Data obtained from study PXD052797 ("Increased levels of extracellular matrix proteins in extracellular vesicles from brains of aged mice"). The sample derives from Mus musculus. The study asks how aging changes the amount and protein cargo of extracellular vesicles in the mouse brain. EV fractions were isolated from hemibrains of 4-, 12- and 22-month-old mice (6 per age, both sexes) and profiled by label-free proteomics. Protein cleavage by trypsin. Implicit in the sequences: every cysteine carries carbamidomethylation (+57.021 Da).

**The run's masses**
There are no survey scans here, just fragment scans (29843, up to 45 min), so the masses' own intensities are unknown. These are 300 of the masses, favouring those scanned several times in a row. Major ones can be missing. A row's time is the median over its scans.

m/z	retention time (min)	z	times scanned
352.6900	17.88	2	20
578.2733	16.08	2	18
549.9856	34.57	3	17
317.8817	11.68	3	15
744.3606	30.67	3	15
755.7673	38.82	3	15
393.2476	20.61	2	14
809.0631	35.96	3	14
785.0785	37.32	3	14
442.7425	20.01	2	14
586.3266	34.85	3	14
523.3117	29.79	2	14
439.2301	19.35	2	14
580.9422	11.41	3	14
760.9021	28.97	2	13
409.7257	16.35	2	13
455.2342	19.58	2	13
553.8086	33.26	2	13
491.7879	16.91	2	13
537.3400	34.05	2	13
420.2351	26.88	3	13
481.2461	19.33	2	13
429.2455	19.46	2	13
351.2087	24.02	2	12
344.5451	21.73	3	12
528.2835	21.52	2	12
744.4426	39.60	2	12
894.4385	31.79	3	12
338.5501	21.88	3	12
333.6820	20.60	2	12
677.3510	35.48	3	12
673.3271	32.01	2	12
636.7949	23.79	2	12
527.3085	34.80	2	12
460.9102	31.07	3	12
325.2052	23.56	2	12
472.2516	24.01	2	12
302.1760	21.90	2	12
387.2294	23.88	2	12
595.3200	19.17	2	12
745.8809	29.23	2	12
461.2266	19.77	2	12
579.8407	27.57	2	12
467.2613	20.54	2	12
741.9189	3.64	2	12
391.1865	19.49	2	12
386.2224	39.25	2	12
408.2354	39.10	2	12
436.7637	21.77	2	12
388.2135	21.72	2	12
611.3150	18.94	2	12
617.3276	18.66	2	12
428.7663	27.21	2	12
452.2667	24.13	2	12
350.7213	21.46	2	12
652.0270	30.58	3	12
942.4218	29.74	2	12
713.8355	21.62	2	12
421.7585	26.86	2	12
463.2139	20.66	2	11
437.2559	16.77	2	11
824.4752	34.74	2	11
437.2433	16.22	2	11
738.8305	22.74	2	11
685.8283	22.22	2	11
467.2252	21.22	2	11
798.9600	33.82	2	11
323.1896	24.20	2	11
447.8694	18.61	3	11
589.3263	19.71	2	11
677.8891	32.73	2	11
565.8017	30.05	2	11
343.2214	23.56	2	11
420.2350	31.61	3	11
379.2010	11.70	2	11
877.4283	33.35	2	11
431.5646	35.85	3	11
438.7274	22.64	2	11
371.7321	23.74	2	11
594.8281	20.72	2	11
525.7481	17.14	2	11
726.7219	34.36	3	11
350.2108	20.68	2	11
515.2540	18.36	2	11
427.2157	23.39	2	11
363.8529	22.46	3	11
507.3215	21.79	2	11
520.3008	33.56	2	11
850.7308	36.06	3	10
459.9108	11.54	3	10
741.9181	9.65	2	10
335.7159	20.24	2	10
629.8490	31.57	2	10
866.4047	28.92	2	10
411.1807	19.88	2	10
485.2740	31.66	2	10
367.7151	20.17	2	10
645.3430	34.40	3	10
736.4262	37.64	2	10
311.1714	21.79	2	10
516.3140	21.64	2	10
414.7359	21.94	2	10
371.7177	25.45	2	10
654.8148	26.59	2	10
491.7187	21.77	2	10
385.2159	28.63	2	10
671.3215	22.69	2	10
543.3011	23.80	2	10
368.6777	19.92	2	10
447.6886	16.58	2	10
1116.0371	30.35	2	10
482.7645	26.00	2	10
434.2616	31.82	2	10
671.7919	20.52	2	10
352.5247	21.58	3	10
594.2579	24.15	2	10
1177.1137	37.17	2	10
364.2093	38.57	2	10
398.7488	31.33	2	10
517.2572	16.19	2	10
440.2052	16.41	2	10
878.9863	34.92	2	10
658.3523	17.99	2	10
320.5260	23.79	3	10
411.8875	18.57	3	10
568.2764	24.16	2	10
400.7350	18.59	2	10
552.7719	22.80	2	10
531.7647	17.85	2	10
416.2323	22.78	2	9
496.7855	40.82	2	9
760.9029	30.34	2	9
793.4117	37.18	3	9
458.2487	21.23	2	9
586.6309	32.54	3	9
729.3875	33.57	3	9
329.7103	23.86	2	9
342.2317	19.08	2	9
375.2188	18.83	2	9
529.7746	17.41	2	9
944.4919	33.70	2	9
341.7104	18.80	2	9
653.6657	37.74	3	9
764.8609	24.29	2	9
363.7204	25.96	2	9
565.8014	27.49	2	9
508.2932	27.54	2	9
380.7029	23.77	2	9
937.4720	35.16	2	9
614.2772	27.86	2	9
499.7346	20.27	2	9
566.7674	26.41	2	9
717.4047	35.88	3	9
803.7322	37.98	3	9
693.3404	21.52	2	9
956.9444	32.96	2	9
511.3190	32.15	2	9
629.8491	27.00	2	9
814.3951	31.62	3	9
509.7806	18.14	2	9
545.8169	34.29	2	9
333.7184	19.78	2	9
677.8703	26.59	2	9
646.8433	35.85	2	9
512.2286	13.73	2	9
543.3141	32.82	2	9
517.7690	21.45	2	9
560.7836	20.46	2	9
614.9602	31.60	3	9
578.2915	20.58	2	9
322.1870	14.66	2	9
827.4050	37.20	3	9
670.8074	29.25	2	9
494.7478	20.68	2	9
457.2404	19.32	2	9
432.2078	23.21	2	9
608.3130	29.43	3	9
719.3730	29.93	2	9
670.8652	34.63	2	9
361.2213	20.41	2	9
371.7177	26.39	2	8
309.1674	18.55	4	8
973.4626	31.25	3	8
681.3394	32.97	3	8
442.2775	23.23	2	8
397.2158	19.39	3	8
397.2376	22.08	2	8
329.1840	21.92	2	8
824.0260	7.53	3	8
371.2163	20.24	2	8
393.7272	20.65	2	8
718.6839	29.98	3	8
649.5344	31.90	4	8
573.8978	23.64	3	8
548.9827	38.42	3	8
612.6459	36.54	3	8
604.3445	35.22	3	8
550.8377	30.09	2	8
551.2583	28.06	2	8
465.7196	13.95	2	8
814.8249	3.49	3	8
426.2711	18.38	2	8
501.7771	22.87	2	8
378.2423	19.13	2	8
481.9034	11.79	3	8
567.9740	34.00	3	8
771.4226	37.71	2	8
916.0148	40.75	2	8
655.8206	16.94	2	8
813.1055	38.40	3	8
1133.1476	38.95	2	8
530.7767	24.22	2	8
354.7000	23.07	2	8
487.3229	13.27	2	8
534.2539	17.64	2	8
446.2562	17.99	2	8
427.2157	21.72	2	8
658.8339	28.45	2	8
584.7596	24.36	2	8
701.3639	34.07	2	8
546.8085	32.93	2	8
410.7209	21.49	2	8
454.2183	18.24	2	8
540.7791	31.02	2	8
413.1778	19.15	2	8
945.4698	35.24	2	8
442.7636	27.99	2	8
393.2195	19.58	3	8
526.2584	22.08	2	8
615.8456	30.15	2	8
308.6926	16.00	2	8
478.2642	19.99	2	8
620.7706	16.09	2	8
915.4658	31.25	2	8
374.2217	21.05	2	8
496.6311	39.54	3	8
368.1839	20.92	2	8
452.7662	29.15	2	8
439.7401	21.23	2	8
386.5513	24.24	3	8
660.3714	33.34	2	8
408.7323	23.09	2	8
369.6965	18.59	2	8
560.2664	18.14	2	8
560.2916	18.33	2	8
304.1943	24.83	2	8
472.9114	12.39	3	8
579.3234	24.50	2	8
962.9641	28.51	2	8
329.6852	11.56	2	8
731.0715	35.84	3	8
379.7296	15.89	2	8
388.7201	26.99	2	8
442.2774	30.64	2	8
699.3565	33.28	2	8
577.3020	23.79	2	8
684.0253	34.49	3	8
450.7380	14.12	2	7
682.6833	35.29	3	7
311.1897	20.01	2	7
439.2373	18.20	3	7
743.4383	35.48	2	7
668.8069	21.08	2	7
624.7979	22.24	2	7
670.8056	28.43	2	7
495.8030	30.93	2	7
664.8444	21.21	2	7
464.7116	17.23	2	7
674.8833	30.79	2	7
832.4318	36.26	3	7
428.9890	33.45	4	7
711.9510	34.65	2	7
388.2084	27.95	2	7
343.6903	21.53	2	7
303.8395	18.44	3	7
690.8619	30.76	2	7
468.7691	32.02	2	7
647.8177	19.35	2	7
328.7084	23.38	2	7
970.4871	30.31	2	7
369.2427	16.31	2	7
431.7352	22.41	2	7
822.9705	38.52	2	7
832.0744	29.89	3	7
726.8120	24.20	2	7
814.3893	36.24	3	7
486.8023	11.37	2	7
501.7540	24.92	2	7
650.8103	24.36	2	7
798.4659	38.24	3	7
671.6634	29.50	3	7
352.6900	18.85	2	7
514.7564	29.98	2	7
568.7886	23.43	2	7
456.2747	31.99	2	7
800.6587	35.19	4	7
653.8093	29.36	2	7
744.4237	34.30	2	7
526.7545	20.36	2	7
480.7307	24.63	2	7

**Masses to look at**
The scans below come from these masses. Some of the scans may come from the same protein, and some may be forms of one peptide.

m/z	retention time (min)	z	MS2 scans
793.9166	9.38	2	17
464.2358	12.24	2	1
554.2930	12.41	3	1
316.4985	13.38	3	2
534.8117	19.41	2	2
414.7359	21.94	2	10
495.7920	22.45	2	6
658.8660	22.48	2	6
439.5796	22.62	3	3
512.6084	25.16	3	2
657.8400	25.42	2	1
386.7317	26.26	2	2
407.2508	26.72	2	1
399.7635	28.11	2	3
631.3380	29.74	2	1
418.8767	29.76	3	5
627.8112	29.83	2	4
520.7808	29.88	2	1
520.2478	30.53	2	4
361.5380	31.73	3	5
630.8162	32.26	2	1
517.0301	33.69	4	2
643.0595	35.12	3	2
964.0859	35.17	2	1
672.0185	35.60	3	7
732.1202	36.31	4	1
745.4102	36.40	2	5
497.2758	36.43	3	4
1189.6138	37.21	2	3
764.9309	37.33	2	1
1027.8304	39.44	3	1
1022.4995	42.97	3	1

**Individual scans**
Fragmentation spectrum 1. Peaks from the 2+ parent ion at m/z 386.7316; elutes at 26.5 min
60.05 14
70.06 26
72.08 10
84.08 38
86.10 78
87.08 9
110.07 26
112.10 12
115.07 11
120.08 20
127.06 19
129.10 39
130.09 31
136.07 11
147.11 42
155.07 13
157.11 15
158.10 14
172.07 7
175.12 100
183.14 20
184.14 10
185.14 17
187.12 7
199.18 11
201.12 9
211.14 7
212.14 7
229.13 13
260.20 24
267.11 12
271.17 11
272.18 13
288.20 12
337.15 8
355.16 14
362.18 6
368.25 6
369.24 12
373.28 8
ID: GNDLLLK, 0.95
Protein: Phosphatidylserine lipase ABHD16A (Abhd16a, Q9Z1Q2)
What each peak is:
86.10: imm L/I
129.10: y1-H2O
130.09: y1-NH3
147.11: y1
172.07: b2
260.20: y2
373.28: y3

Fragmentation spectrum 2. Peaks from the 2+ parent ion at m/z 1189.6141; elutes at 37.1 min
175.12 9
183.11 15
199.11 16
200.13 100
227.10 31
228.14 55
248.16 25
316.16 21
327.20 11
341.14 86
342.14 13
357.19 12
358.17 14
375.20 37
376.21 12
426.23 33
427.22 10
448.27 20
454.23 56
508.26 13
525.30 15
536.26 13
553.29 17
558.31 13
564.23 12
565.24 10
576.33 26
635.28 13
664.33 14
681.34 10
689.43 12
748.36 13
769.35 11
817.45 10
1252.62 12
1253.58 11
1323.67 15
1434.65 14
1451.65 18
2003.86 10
ID: NLFPENLVQACFQQIQTVTK, 0.90
Protein: Excitatory amino acid transporter 2 (Slc1a2, P43006)
What each peak is:
228.14: b2
248.16: y2
327.20: int(NLV)
341.14: int(PEN)
357.19: b3-H2O
358.17: b3-NH3
375.20: b3
448.27: y4
454.23: int(PENL)
553.29: int(PENLV)
576.33: y5
689.43: y6
1252.62: y10
1323.67: y11

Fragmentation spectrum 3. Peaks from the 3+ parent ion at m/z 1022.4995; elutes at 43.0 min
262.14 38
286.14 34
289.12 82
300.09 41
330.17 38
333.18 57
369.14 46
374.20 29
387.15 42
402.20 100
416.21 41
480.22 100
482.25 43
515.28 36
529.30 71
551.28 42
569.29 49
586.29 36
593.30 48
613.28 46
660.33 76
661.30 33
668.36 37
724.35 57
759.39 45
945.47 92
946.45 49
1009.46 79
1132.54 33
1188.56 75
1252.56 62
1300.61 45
ID: SSNLLAVETASLEEQLQGWGEVMLM[Oxidation]ADK, 0.90
Protein: ADP-ribosylation factor-like protein 6-interacting protein 1 (Arl6ip1, Q9JKW0)
What each peak is:
262.14: y2
286.14: int(GEV)
289.12: b3
330.17: int(VET)
333.18: y3
369.14: int(EEQ-H2O)
387.15: int(EEQ)
402.20: b4
416.21: y4-CH4SO
480.22: y4
515.28: b5
529.30: y5-CH4SO
569.29: b6-NH3
593.30: y5
668.36: b7-NH3
724.35: y6
945.47: y9-CH4SO
1009.46: y9
1252.56: y11

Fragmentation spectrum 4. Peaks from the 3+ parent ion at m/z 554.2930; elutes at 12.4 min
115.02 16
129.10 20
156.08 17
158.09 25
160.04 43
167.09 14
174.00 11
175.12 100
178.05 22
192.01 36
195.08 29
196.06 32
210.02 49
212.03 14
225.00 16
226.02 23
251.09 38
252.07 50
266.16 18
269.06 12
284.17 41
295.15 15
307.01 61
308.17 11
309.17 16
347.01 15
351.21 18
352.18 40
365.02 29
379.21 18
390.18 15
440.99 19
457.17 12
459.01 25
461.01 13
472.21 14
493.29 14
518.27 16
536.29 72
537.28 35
ID: no reliable match

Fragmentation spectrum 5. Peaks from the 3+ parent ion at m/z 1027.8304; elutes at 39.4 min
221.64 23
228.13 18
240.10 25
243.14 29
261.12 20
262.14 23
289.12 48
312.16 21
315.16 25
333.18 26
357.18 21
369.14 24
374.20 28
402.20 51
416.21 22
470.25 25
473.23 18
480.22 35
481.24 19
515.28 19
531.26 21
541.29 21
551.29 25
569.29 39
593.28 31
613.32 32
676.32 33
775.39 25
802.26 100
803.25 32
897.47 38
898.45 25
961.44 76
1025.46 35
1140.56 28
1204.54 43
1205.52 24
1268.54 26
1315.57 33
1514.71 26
Compared with scan 3, the neutral mass is about 15.99 Da heavier. Shared peaks include that scan's b3, b4, b5, y2, y3 and y4. Moved by the same mass: that scan's y9 to 1025.46.
ID: SSNLLAVETASLEEQLQGWGEVM[Oxidation]LM[Oxidation]ADK, 0.90
Protein: ADP-ribosylation factor-like protein 6-interacting protein 1 (Arl6ip1, Q9JKW0)
What each peak is:
262.14: y2
289.12: b3
315.16: y3-H2O
333.18: y3
374.20: a4
402.20: b4
480.22: y4
515.28: b5
569.29: b6-NH3
897.47: b9-H2O
898.45: b9-NH3
1025.46: y9

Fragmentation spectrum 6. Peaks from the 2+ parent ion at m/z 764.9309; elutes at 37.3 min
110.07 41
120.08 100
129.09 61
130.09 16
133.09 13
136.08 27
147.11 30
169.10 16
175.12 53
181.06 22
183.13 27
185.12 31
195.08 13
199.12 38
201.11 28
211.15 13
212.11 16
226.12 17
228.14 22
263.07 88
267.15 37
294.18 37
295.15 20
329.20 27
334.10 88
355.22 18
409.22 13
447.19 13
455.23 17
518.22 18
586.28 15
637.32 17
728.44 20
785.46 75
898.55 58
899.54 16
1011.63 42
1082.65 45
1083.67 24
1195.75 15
ID: M[Oxidation]DALALLGGLVNVAR, 0.99
Protein: Progestin and adipoQ receptor family member 4 (Paqr4, Q9JJE4)
What each peak is:
175.12: y1
228.14: int(LGG)
263.07: b2
334.10: b3
447.19: b4
518.22: b5
728.44: y7
785.46: y8
898.55: y9
1011.63: y10
1195.75: y12

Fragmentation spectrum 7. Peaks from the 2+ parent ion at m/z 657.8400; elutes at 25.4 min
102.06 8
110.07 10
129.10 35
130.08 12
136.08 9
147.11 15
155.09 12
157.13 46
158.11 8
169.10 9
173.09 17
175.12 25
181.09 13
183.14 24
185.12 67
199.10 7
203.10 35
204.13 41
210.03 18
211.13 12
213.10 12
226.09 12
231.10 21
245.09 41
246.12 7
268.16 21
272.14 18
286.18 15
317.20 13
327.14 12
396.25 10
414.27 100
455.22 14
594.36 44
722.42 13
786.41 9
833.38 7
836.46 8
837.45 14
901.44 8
ID: IATENGAPM[Oxidation]PLGK, 0.90
Protein: Synaptic vesicle 2-related protein (Svop, Q8BFT9)
What each peak is:
102.06: imm E
157.13: a2
204.13: y2
268.16: b3-H2O
286.18: b3
414.27: y4
594.36: y6-CH4SO
722.42: y8-CH4SO
786.41: y8
836.46: y9-CH4SO

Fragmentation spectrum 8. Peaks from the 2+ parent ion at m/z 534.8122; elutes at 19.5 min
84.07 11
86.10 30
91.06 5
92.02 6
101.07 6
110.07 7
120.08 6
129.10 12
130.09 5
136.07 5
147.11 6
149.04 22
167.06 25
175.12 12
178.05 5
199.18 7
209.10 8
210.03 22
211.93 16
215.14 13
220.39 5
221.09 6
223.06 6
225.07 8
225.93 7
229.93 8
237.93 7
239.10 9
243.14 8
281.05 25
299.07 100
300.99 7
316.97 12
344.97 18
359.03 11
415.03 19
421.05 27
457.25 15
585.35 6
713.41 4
ID: ELLQKPNAR, 0.99
Protein: Metabotropic glutamate receptor 3 (Grm3, Q9QYS2)
What each peak is:
86.10: imm L/I
101.07: imm Q
175.12: y1
215.14: a2
243.14: b2
457.25: y4
585.35: y5
713.41: y6

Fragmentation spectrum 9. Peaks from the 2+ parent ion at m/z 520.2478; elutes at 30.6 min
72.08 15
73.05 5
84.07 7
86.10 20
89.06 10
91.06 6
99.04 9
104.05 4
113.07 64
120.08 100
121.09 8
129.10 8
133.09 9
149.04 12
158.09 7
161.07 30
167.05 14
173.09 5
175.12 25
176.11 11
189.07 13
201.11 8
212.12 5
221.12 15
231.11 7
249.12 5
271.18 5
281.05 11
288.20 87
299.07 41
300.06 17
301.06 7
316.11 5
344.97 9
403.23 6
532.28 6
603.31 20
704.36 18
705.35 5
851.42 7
ID: GMFTAEDLR, 0.99
Protein: V-type proton ATPase subunit F (Atp6v1f, Q9D1K2)
What each peak is:
86.10: imm L/I
104.05: imm M
120.08: imm F
158.09: y1-NH3
161.07: a2
173.09: int(TA)
175.12: y1
189.07: b2
231.11: int(FT-H2O)
249.12: int(FT)
271.18: y2-NH3
288.20: y2
316.11: int(AED)
403.23: y3
532.28: y4
603.31: y5
704.36: y6
851.42: y7

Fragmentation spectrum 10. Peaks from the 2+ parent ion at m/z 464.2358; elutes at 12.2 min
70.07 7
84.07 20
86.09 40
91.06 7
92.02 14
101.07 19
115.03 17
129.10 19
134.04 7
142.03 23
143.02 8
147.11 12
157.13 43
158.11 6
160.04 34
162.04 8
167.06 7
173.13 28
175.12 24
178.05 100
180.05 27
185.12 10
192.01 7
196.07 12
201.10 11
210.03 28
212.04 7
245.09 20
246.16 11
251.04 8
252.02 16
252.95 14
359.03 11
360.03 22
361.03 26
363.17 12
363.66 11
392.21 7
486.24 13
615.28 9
ID: ALQESSHR, 0.90
Protein: Synaptic vesicle 2-related protein (Svop, Q8BFT9)
What each peak is:
86.09: imm L/I
101.07: imm Q
157.13: a2
175.12: y1
363.17: y6-H2O²⁺
363.66: y6-NH3²⁺
486.24: y4
615.28: y5

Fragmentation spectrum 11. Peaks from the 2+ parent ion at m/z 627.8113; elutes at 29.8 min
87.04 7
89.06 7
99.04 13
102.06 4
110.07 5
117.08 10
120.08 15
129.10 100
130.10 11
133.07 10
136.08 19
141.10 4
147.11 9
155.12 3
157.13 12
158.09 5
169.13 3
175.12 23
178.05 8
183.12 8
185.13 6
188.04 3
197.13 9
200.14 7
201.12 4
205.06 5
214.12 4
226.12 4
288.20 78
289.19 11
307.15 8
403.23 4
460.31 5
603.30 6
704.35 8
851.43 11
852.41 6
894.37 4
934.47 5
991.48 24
Against scan 9, the neutral mass is about 215.13 Da heavier. Shared peaks include scan 9's y1, y2, y3, y5, y6 and y7.
ID: AKGM[Oxidation]FTAEDLR, 0.98
Protein: V-type proton ATPase subunit F (Atp6v1f, Q9D1K2)
What each peak is:
102.06: imm E
120.08: imm F
158.09: y1-NH3
175.12: y1
200.14: b2
288.20: y2
403.23: y3
603.30: y5
704.35: y6
851.43: y7
991.48: y9-CH4SO

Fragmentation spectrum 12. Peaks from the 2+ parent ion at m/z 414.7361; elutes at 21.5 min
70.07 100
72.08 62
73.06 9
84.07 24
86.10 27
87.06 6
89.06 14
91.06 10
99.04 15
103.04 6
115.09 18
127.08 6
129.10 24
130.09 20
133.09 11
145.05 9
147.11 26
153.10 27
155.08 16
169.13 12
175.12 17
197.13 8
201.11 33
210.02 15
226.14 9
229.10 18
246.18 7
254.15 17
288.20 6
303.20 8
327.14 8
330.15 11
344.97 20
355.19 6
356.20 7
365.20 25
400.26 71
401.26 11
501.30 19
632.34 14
ID: VPMTPGVK, 0.99
Protein: Sarcoplasmic/endoplasmic reticulum calcium ATPase 2 (Atp2a2, O55143)
What each peak is:
70.07: imm P
72.08: imm V
129.10: y1-H2O
147.11: y1
155.08: int(PG)
169.13: a2
197.13: b2
246.18: y2
254.15: int(PGV)
303.20: y3
330.15: int(PMT)
356.20: y7-H2O²⁺
365.20: y7²⁺
501.30: y5
632.34: y6

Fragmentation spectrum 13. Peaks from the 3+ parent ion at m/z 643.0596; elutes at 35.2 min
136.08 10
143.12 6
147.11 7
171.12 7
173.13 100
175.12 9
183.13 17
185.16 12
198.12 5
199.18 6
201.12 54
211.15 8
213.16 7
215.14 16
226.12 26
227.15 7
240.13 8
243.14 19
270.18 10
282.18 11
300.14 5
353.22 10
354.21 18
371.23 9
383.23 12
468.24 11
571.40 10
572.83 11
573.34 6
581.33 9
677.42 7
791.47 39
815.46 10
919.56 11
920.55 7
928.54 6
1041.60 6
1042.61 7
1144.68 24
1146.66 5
ID: SLVTVLGIPQKPIITGYK, 0.90
Protein: Cell adhesion molecule 3 (Cadm3, Q99N28)
What each peak is:
136.08: imm Y
147.11: y1
173.13: a2
198.12: int(PQ-CO)
201.12: b2
211.15: int(IP)
213.16: int(LV)
215.14: int(IT)
226.12: int(PQ)
270.18: int(VLG)
282.18: b3-H2O
354.21: int(PQK)
383.23: b4-H2O
468.24: y4
572.83: y10²⁺
581.33: y5
791.47: y7
919.56: y8
1144.68: y10

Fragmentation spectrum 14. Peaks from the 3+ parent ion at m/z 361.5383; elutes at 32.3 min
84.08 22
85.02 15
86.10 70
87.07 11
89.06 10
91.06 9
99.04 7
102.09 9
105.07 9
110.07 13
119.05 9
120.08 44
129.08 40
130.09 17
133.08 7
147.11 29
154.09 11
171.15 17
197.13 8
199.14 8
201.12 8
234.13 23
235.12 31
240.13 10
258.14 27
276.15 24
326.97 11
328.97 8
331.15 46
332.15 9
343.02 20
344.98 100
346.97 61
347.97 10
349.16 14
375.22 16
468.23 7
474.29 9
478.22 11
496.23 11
ID: HPNFLVVEK, 0.99
Protein: V-type proton ATPase subunit F (Atp6v1f, Q9D1K2)
What each peak is:
84.08: imm K-NH3
86.10: imm L/I
110.07: imm H
120.08: imm F
130.09: y1-NH3
147.11: y1
171.15: int(VV-CO)
199.14: int(VV)
235.12: b2
258.14: y2-H2O
276.15: y2
331.15: b3-H2O
349.16: b3
375.22: y3
474.29: y4
478.22: b4-H2O
496.23: b4

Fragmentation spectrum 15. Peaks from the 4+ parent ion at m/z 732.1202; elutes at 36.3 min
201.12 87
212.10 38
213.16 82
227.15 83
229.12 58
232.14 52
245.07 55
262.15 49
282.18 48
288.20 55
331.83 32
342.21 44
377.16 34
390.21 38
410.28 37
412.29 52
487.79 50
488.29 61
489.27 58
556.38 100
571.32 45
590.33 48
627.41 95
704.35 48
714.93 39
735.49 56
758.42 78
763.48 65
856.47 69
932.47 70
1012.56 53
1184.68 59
ID: IVEFLQSFDEITAM[Oxidation]TGDGVNDAPALKK, 0.90
Protein: Sarcoplasmic/endoplasmic reticulum calcium ATPase 2 (Atp2a2, O55143)
What each peak is:
213.16: b2
282.18: int(PAL)
342.21: b3
410.28: int(PALK)
489.27: b4
556.38: y5
627.41: y6
856.47: y8
1012.56: y10

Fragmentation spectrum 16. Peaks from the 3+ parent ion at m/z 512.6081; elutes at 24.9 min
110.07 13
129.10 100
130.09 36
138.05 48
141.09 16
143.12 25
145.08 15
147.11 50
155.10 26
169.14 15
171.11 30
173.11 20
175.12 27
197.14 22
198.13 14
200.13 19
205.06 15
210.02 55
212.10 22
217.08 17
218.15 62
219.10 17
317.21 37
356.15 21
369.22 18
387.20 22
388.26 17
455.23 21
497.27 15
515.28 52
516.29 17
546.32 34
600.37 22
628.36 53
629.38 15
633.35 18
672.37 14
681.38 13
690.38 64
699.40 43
ID: KSEIGIAM[Oxidation]GSGTAVAK, 0.99
Protein: Sarcoplasmic/endoplasmic reticulum calcium ATPase 2 (Atp2a2, O55143)
What each peak is:
130.09: y1-NH3
147.11: y1
205.06: int(M[Oxidation]G)
217.08: int(SE)
218.15: y2
388.26: y4
497.27: b5-H2O
515.28: b5
546.32: y6
600.37: a6
628.36: b6
672.37: y8-H2O
690.38: y8
699.40: b7

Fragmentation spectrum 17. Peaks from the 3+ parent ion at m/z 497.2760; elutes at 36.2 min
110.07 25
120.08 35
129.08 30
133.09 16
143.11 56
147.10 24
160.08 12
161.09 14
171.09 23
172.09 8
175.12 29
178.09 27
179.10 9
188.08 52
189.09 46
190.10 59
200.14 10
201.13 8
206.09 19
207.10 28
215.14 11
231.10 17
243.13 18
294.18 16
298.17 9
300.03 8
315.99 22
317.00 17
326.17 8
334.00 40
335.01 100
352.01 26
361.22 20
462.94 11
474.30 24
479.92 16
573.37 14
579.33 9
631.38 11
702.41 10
ID: TELTTLEEVLSVR, 0.99
Protein: Protein tweety homolog 1 (Ttyh1, Q9D3A9)
What each peak is:
129.08: y2-NH3²⁺
175.12: y1
231.10: b2
326.17: b3-H2O
361.22: y3
474.30: y4
573.37: y5
702.41: y6

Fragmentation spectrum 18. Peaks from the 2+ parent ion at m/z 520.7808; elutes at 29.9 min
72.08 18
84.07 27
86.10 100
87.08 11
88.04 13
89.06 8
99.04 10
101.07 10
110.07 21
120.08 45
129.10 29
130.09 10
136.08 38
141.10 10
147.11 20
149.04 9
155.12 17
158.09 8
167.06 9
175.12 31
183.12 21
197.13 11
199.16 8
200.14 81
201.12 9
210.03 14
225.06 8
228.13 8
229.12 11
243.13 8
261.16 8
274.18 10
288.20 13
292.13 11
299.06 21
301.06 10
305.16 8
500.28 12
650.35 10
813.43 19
ID: NIYQLSFR, 0.90
Protein: High affinity choline transporter 1 (Slc5a7, Q8BGY9)
What each peak is:
86.10: imm L/I
101.07: imm Q
120.08: imm F
136.08: imm Y
158.09: y1-NH3
175.12: y1
200.14: a2
228.13: b2
292.13: int(YQ)
305.16: y2-NH3
650.35: y5
813.43: y6

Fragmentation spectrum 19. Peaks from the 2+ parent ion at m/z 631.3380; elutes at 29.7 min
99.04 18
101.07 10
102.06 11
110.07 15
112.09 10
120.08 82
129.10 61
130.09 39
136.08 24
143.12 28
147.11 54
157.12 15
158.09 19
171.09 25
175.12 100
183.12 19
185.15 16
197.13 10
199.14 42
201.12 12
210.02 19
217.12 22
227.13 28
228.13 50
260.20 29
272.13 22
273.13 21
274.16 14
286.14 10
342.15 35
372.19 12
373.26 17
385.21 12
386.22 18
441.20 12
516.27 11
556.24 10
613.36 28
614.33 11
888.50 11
ID: FPEDVDSVIIK, 0.90
Protein: SID1 transmembrane family member 1 (Sidt1, Q6AXF6)
What each peak is:
102.06: imm E
120.08: imm F
129.10: y1-H2O
130.09: y1-NH3
147.11: y1
260.20: y2
441.20: int(PEDV)
888.50: y8

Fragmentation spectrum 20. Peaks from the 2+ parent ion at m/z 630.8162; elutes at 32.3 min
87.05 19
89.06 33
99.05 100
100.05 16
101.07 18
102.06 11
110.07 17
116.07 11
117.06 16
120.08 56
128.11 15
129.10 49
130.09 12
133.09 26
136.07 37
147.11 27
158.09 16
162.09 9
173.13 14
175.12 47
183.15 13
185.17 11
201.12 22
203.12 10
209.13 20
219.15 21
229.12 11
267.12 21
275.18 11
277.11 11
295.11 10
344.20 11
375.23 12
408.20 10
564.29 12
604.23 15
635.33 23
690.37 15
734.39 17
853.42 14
ID: M[Oxidation]FLYLSDLSR, 0.95
Protein: SID1 transmembrane family member 1 (Sidt1, Q6AXF6)
What each peak is:
120.08: imm F
136.07: imm Y
158.09: y1-NH3
175.12: y1
267.12: a2
295.11: b2
344.20: b3-CH4SO
375.23: y3
408.20: b3
690.37: y6

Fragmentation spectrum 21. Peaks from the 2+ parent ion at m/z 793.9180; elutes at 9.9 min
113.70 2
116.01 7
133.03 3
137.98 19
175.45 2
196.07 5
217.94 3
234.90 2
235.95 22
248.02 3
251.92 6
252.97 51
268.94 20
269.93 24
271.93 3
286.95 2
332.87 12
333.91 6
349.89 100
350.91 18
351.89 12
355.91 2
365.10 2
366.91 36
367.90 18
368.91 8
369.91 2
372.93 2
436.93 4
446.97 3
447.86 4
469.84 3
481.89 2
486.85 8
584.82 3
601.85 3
ID: none found

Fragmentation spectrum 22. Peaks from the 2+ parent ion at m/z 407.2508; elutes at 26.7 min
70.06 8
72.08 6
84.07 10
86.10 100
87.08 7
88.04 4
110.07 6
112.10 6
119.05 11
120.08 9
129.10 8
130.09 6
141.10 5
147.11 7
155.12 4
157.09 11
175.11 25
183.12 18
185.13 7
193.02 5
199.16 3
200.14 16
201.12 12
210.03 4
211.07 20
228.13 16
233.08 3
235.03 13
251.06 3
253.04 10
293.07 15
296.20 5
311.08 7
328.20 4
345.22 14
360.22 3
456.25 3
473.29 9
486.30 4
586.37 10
ID: LNLQGLR, 0.90
Protein: Protein FAM234B (Fam234b, Q8BYI8)
What each peak is:
86.10: imm L/I
200.14: a2
228.13: b2
328.20: y3-NH3
345.22: y3
456.25: y4-NH3
473.29: y4
586.37: y5

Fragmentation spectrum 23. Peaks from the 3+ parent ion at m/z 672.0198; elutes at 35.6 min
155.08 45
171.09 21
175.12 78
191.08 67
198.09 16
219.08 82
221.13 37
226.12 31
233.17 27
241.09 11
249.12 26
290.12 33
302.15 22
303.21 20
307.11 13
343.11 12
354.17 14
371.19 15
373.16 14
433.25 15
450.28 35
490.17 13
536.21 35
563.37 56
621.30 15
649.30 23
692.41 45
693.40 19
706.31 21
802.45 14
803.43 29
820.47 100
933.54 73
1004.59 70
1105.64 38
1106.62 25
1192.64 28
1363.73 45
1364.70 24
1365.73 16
ID: PGFSM[Oxidation]LDFLSDKPFIKR, 0.70 or MSATFIGNSTAIQELFKR, 0.10 or anything else, 0.20
More than one peptide fits the precursor and some of the fragments.
Protein: Adipocyte plasma membrane-associated protein (Apmap, Q9D7N9), if the peptide is right
What each peak is under the best match:
155.08: b2
175.12: y1
302.15: b3
303.21: y2
536.21: b5
563.37: y4
621.30: a6
649.30: b6
1365.73: y11

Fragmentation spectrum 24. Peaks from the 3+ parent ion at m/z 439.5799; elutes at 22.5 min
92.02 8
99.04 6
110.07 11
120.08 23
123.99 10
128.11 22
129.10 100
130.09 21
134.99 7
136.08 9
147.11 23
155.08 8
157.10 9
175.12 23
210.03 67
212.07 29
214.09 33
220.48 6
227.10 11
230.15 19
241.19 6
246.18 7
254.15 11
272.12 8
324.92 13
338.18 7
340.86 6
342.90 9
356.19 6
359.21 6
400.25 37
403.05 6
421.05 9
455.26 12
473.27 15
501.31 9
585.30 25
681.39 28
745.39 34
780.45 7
Against scan 12, this peptide measures about 488.26 Da heavier. The peaks in common include scan 12's y1, y2 and y5.
ID: VGSTKVPM[Oxidation]TPGVK, 0.99
Protein: Sarcoplasmic/endoplasmic reticulum calcium ATPase 2 (Atp2a2, O55143)
What each peak is:
129.10: a2
147.11: y1
157.10: b2
246.18: y2
254.15: int(PGV)
400.25: y4
455.26: b5-H2O
473.27: b5
501.31: y5
681.39: y7-CH4SO
745.39: y7

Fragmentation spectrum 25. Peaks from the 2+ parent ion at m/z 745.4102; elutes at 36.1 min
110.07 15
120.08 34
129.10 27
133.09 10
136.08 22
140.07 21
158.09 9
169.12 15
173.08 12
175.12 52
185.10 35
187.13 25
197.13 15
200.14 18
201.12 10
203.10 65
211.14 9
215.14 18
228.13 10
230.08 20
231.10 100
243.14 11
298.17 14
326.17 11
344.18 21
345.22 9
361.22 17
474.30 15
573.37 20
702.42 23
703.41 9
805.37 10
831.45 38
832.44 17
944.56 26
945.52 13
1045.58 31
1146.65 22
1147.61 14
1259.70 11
The same neutral mass as scan 17, in a different charge state and at about the same time. The peaks in common include that scan's b2, y1, y3, y4, y5 and y6.
ID: TELTTLEEVLSVR, 0.99
Protein: Protein tweety homolog 1 (Ttyh1, Q9D3A9)
What each peak is:
158.09: y1-NH3
175.12: y1
201.12: int(LS)
203.10: a2
231.10: b2
326.17: b3-H2O
344.18: b3
361.22: y3
474.30: y4
573.37: y5
702.42: y6
831.45: y7
1045.58: y9
1146.65: y10
1259.70: y11

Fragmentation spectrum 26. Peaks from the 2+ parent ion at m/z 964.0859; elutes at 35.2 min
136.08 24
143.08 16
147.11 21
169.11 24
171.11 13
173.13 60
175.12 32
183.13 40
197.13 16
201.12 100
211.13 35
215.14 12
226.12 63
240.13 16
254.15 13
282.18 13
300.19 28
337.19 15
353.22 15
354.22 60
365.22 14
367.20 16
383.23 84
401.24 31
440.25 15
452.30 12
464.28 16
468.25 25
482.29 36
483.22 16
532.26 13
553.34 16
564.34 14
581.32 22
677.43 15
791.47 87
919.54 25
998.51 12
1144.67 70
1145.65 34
The same neutral mass as scan 13, in a different charge state and at about the same time. The peaks in common include that scan's b2, y1, y4, y7 and y10.
ID: SLVTVLGIPQKPIITGYK, 0.99
Protein: Cell adhesion molecule 3 (Cadm3, Q99N28)
What each peak is:
136.08: imm Y
147.11: y1
171.11: int(LG)
173.13: a2
197.13: int(IT-H2O)
201.12: b2
215.14: int(IT)
226.12: int(PQ)
282.18: b3-H2O
300.19: b3
354.22: int(PQK)
367.20: y3
383.23: b4-H2O
401.24: b4
468.25: y4
482.29: b5-H2O
677.43: int(PQKPII)
791.47: y7
1144.67: y10

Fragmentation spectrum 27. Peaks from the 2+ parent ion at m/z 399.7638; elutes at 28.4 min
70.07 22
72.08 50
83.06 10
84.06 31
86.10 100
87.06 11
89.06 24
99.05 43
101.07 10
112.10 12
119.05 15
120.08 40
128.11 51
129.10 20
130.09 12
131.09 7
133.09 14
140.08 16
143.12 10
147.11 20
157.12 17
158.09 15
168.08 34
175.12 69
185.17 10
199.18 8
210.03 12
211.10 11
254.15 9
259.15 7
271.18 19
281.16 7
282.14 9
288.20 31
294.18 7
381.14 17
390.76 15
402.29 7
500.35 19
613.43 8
ID: QGLVLLR, 0.90
Protein: Protein FAM234B (Fam234b, Q8BYI8)
What each peak is:
72.08: imm V
86.10: imm L/I
101.07: a1
158.09: a2
168.08: b2-H2O
175.12: y1
271.18: a3
281.16: b3-H2O
282.14: b3-NH3
288.20: y2
390.76: precursor-H2O²⁺
500.35: y4
613.43: y5

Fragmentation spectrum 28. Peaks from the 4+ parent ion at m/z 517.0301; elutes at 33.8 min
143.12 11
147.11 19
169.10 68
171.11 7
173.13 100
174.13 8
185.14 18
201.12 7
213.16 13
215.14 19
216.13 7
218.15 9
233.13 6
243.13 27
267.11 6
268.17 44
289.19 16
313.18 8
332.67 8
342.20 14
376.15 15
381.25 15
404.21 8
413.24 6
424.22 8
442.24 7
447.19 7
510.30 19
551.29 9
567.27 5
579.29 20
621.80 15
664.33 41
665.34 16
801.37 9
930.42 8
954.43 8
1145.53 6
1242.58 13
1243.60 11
ID: SIPAVLEIPSKEHPYDAAK, 0.99
Protein: V-type proton ATPase subunit F (Atp6v1f, Q9D1K2)
What each peak is:
147.11: y1
173.13: a2
201.12: b2
218.15: y2
268.17: int(PAV)
289.19: y3
313.18: int(PSK)
332.67: y6²⁺
342.20: int(VLE)
376.15: int(PYD)
381.25: int(IPAV)
404.21: y4
413.24: int(AVLE)
447.19: int(PYDA)
579.29: int(PSKEH)
621.80: y11²⁺
664.33: y6
801.37: y7
930.42: y8

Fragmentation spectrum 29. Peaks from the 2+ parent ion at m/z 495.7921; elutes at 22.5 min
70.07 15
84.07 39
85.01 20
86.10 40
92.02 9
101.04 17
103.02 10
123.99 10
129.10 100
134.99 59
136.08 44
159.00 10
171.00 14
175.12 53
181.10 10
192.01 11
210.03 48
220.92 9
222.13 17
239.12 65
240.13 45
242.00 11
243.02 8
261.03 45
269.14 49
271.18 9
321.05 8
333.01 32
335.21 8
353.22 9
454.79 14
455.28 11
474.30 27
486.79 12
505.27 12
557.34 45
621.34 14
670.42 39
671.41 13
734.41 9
ID: QKIM[Oxidation]SVIR, 0.90
Protein: Sarcoplasmic/endoplasmic reticulum calcium ATPase 2 (Atp2a2, O55143)
What each peak is:
86.10: imm L/I
175.12: y1
240.13: b2-NH3
271.18: y2-NH3
353.22: b3-NH3
474.30: y4
486.79: precursor-H2O²⁺
557.34: y5-CH4SO
621.34: y5
670.42: y6-CH4SO

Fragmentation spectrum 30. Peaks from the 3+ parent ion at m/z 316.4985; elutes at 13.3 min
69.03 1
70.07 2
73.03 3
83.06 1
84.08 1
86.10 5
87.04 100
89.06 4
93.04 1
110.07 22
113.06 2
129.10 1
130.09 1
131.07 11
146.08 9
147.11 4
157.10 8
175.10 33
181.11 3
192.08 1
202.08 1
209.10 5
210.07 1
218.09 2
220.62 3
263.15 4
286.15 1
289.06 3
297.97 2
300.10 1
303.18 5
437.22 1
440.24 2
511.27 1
ID: HALDAHQR, 0.99
Protein: V-type proton ATPase subunit F (Atp6v1f, Q9D1K2)
What each peak is:
86.10: imm L/I
110.07: imm H
181.11: a2
209.10: b2
220.62: y3²⁺
286.15: y2-NH3
303.18: y2
437.22: b4
440.24: y3
511.27: y4

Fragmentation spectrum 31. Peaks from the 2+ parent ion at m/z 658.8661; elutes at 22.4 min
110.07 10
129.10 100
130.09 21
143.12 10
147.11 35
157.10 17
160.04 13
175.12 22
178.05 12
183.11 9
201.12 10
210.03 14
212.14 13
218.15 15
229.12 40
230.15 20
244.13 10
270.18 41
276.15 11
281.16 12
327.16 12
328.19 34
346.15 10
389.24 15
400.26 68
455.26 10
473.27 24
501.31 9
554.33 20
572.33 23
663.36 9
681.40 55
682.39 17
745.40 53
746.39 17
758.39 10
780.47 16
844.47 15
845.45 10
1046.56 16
The same neutral mass as scan 24, in a different charge state and at about the same time. The peaks in common include that scan's b2, b5, y1, y4, y5 and y7.
ID: VGSTKVPM[Oxidation]TPGVK, 0.99
Protein: Sarcoplasmic/endoplasmic reticulum calcium ATPase 2 (Atp2a2, O55143)
What each peak is:
129.10: a2
147.11: y1
157.10: b2
244.13: b3
327.16: b4-H2O
346.15: int(PM[Oxidation]T)
400.26: y4
455.26: b5-H2O
473.27: b5
501.31: y5
554.33: b6-H2O
572.33: b6
681.40: y7-CH4SO
745.40: y7
780.47: y8-CH4SO
844.47: y8

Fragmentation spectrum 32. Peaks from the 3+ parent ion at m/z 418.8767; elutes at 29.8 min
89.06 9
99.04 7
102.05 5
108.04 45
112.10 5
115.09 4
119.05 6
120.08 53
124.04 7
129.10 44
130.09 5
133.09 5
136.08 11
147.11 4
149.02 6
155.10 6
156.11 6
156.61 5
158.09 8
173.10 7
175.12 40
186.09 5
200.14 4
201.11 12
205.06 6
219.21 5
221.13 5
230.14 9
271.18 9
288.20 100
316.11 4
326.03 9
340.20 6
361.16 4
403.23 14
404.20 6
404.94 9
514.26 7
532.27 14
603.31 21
Same neutral mass as scan 11, at another charge and at about the same time. Recurring here: that scan's b2, y1, y2, y3 and y5.
ID: AKGM[Oxidation]FTAEDLR, 0.99
Protein: V-type proton ATPase subunit F (Atp6v1f, Q9D1K2)
What each peak is:
102.05: imm E
120.08: b3-H2O²⁺
158.09: y1-NH3
175.12: y1
200.14: b2
205.06: int(GM[Oxidation])
271.18: y2-NH3
288.20: y2
316.11: int(AED)
340.20: b4-CH4SO
403.23: y3
514.26: y4-H2O
532.27: y4
603.31: y5

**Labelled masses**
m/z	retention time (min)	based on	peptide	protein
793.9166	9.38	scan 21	unknown	-
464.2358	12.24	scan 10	ALQESSHR	Svop
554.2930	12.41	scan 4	unknown	-
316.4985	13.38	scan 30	HALDAHQR	Atp6v1f
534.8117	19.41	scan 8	ELLQKPNAR	Grm3
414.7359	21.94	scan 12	VPMTPGVK	Atp2a2
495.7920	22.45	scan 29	QKIM[Oxidation]SVIR	Atp2a2
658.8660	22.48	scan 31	VGSTKVPM[Oxidation]TPGVK	Atp2a2
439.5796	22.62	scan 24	VGSTKVPM[Oxidation]TPGVK	Atp2a2
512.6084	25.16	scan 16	KSEIGIAM[Oxidation]GSGTAVAK	Atp2a2
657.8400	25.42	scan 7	IATENGAPM[Oxidation]PLGK	Svop
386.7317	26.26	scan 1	GNDLLLK	Abhd16a
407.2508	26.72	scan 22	LNLQGLR	Fam234b
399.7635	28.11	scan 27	QGLVLLR	Fam234b
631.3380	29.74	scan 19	FPEDVDSVIIK	Sidt1
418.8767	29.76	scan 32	AKGM[Oxidation]FTAEDLR	Atp6v1f
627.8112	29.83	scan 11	AKGM[Oxidation]FTAEDLR	Atp6v1f
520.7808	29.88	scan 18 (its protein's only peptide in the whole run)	NIYQLSFR	Slc5a7 (rests on one peptide)
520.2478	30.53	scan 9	GMFTAEDLR	Atp6v1f
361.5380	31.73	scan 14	HPNFLVVEK	Atp6v1f
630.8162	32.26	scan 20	M[Oxidation]FLYLSDLSR	Sidt1
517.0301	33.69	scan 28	SIPAVLEIPSKEHPYDAAK	Atp6v1f
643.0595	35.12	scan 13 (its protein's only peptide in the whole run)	SLVTVLGIPQKPIITGYK	Cadm3 (rests on one peptide)
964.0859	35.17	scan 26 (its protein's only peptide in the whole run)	SLVTVLGIPQKPIITGYK	Cadm3 (rests on one peptide)
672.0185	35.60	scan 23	PGFSM[Oxidation]LDFLSDKPFIKR (uncertain)	Apmap, if the peptide is right
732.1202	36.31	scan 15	IVEFLQSFDEITAM[Oxidation]TGDGVNDAPALKK	Atp2a2
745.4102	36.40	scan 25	TELTTLEEVLSVR	Ttyh1
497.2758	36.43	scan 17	TELTTLEEVLSVR	Ttyh1
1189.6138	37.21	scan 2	NLFPENLVQACFQQIQTVTK	Slc1a2
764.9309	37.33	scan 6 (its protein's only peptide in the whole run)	M[Oxidation]DALALLGGLVNVAR	Paqr4 (rests on one peptide)
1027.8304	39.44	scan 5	SSNLLAVETASLEEQLQGWGEVM[Oxidation]LM[Oxidation]ADK	Arl6ip1
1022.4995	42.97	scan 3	SSNLLAVETASLEEQLQGWGEVMLM[Oxidation]ADK	Arl6ip1

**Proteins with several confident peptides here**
- Scans 7 and 10: 2 peptides of Synaptic vesicle 2-related protein (Svop, Q8BFT9). These scans cover residues 281-293 and 516-523 of its 548 residues.
- Scans 9, 11, 14, 28, 30 and 32: 5 peptides of V-type proton ATPase subunit F (Atp6v1f, Q9D1K2). These scans cover residues 33-41, 76-102 and 109-119 of its 119 residues.
- Scans 12, 15, 16, 24, 29 and 31: 5 peptides of Sarcoplasmic/endoplasmic reticulum calcium ATPase 2 (Atp2a2, O55143). These scans cover residues 529-549 and 686-727 of its 1044 residues.
- Scans 19 and 20: 2 peptides of SID1 transmembrane family member 1 (Sidt1, Q6AXF6). These scans cover residues 193-203 and 422-431 of its 827 residues.
- Scans 22 and 27: 2 peptides of Protein FAM234B (Fam234b, Q8BYI8). These scans cover residues 408-414 and 424-430 of its 624 residues.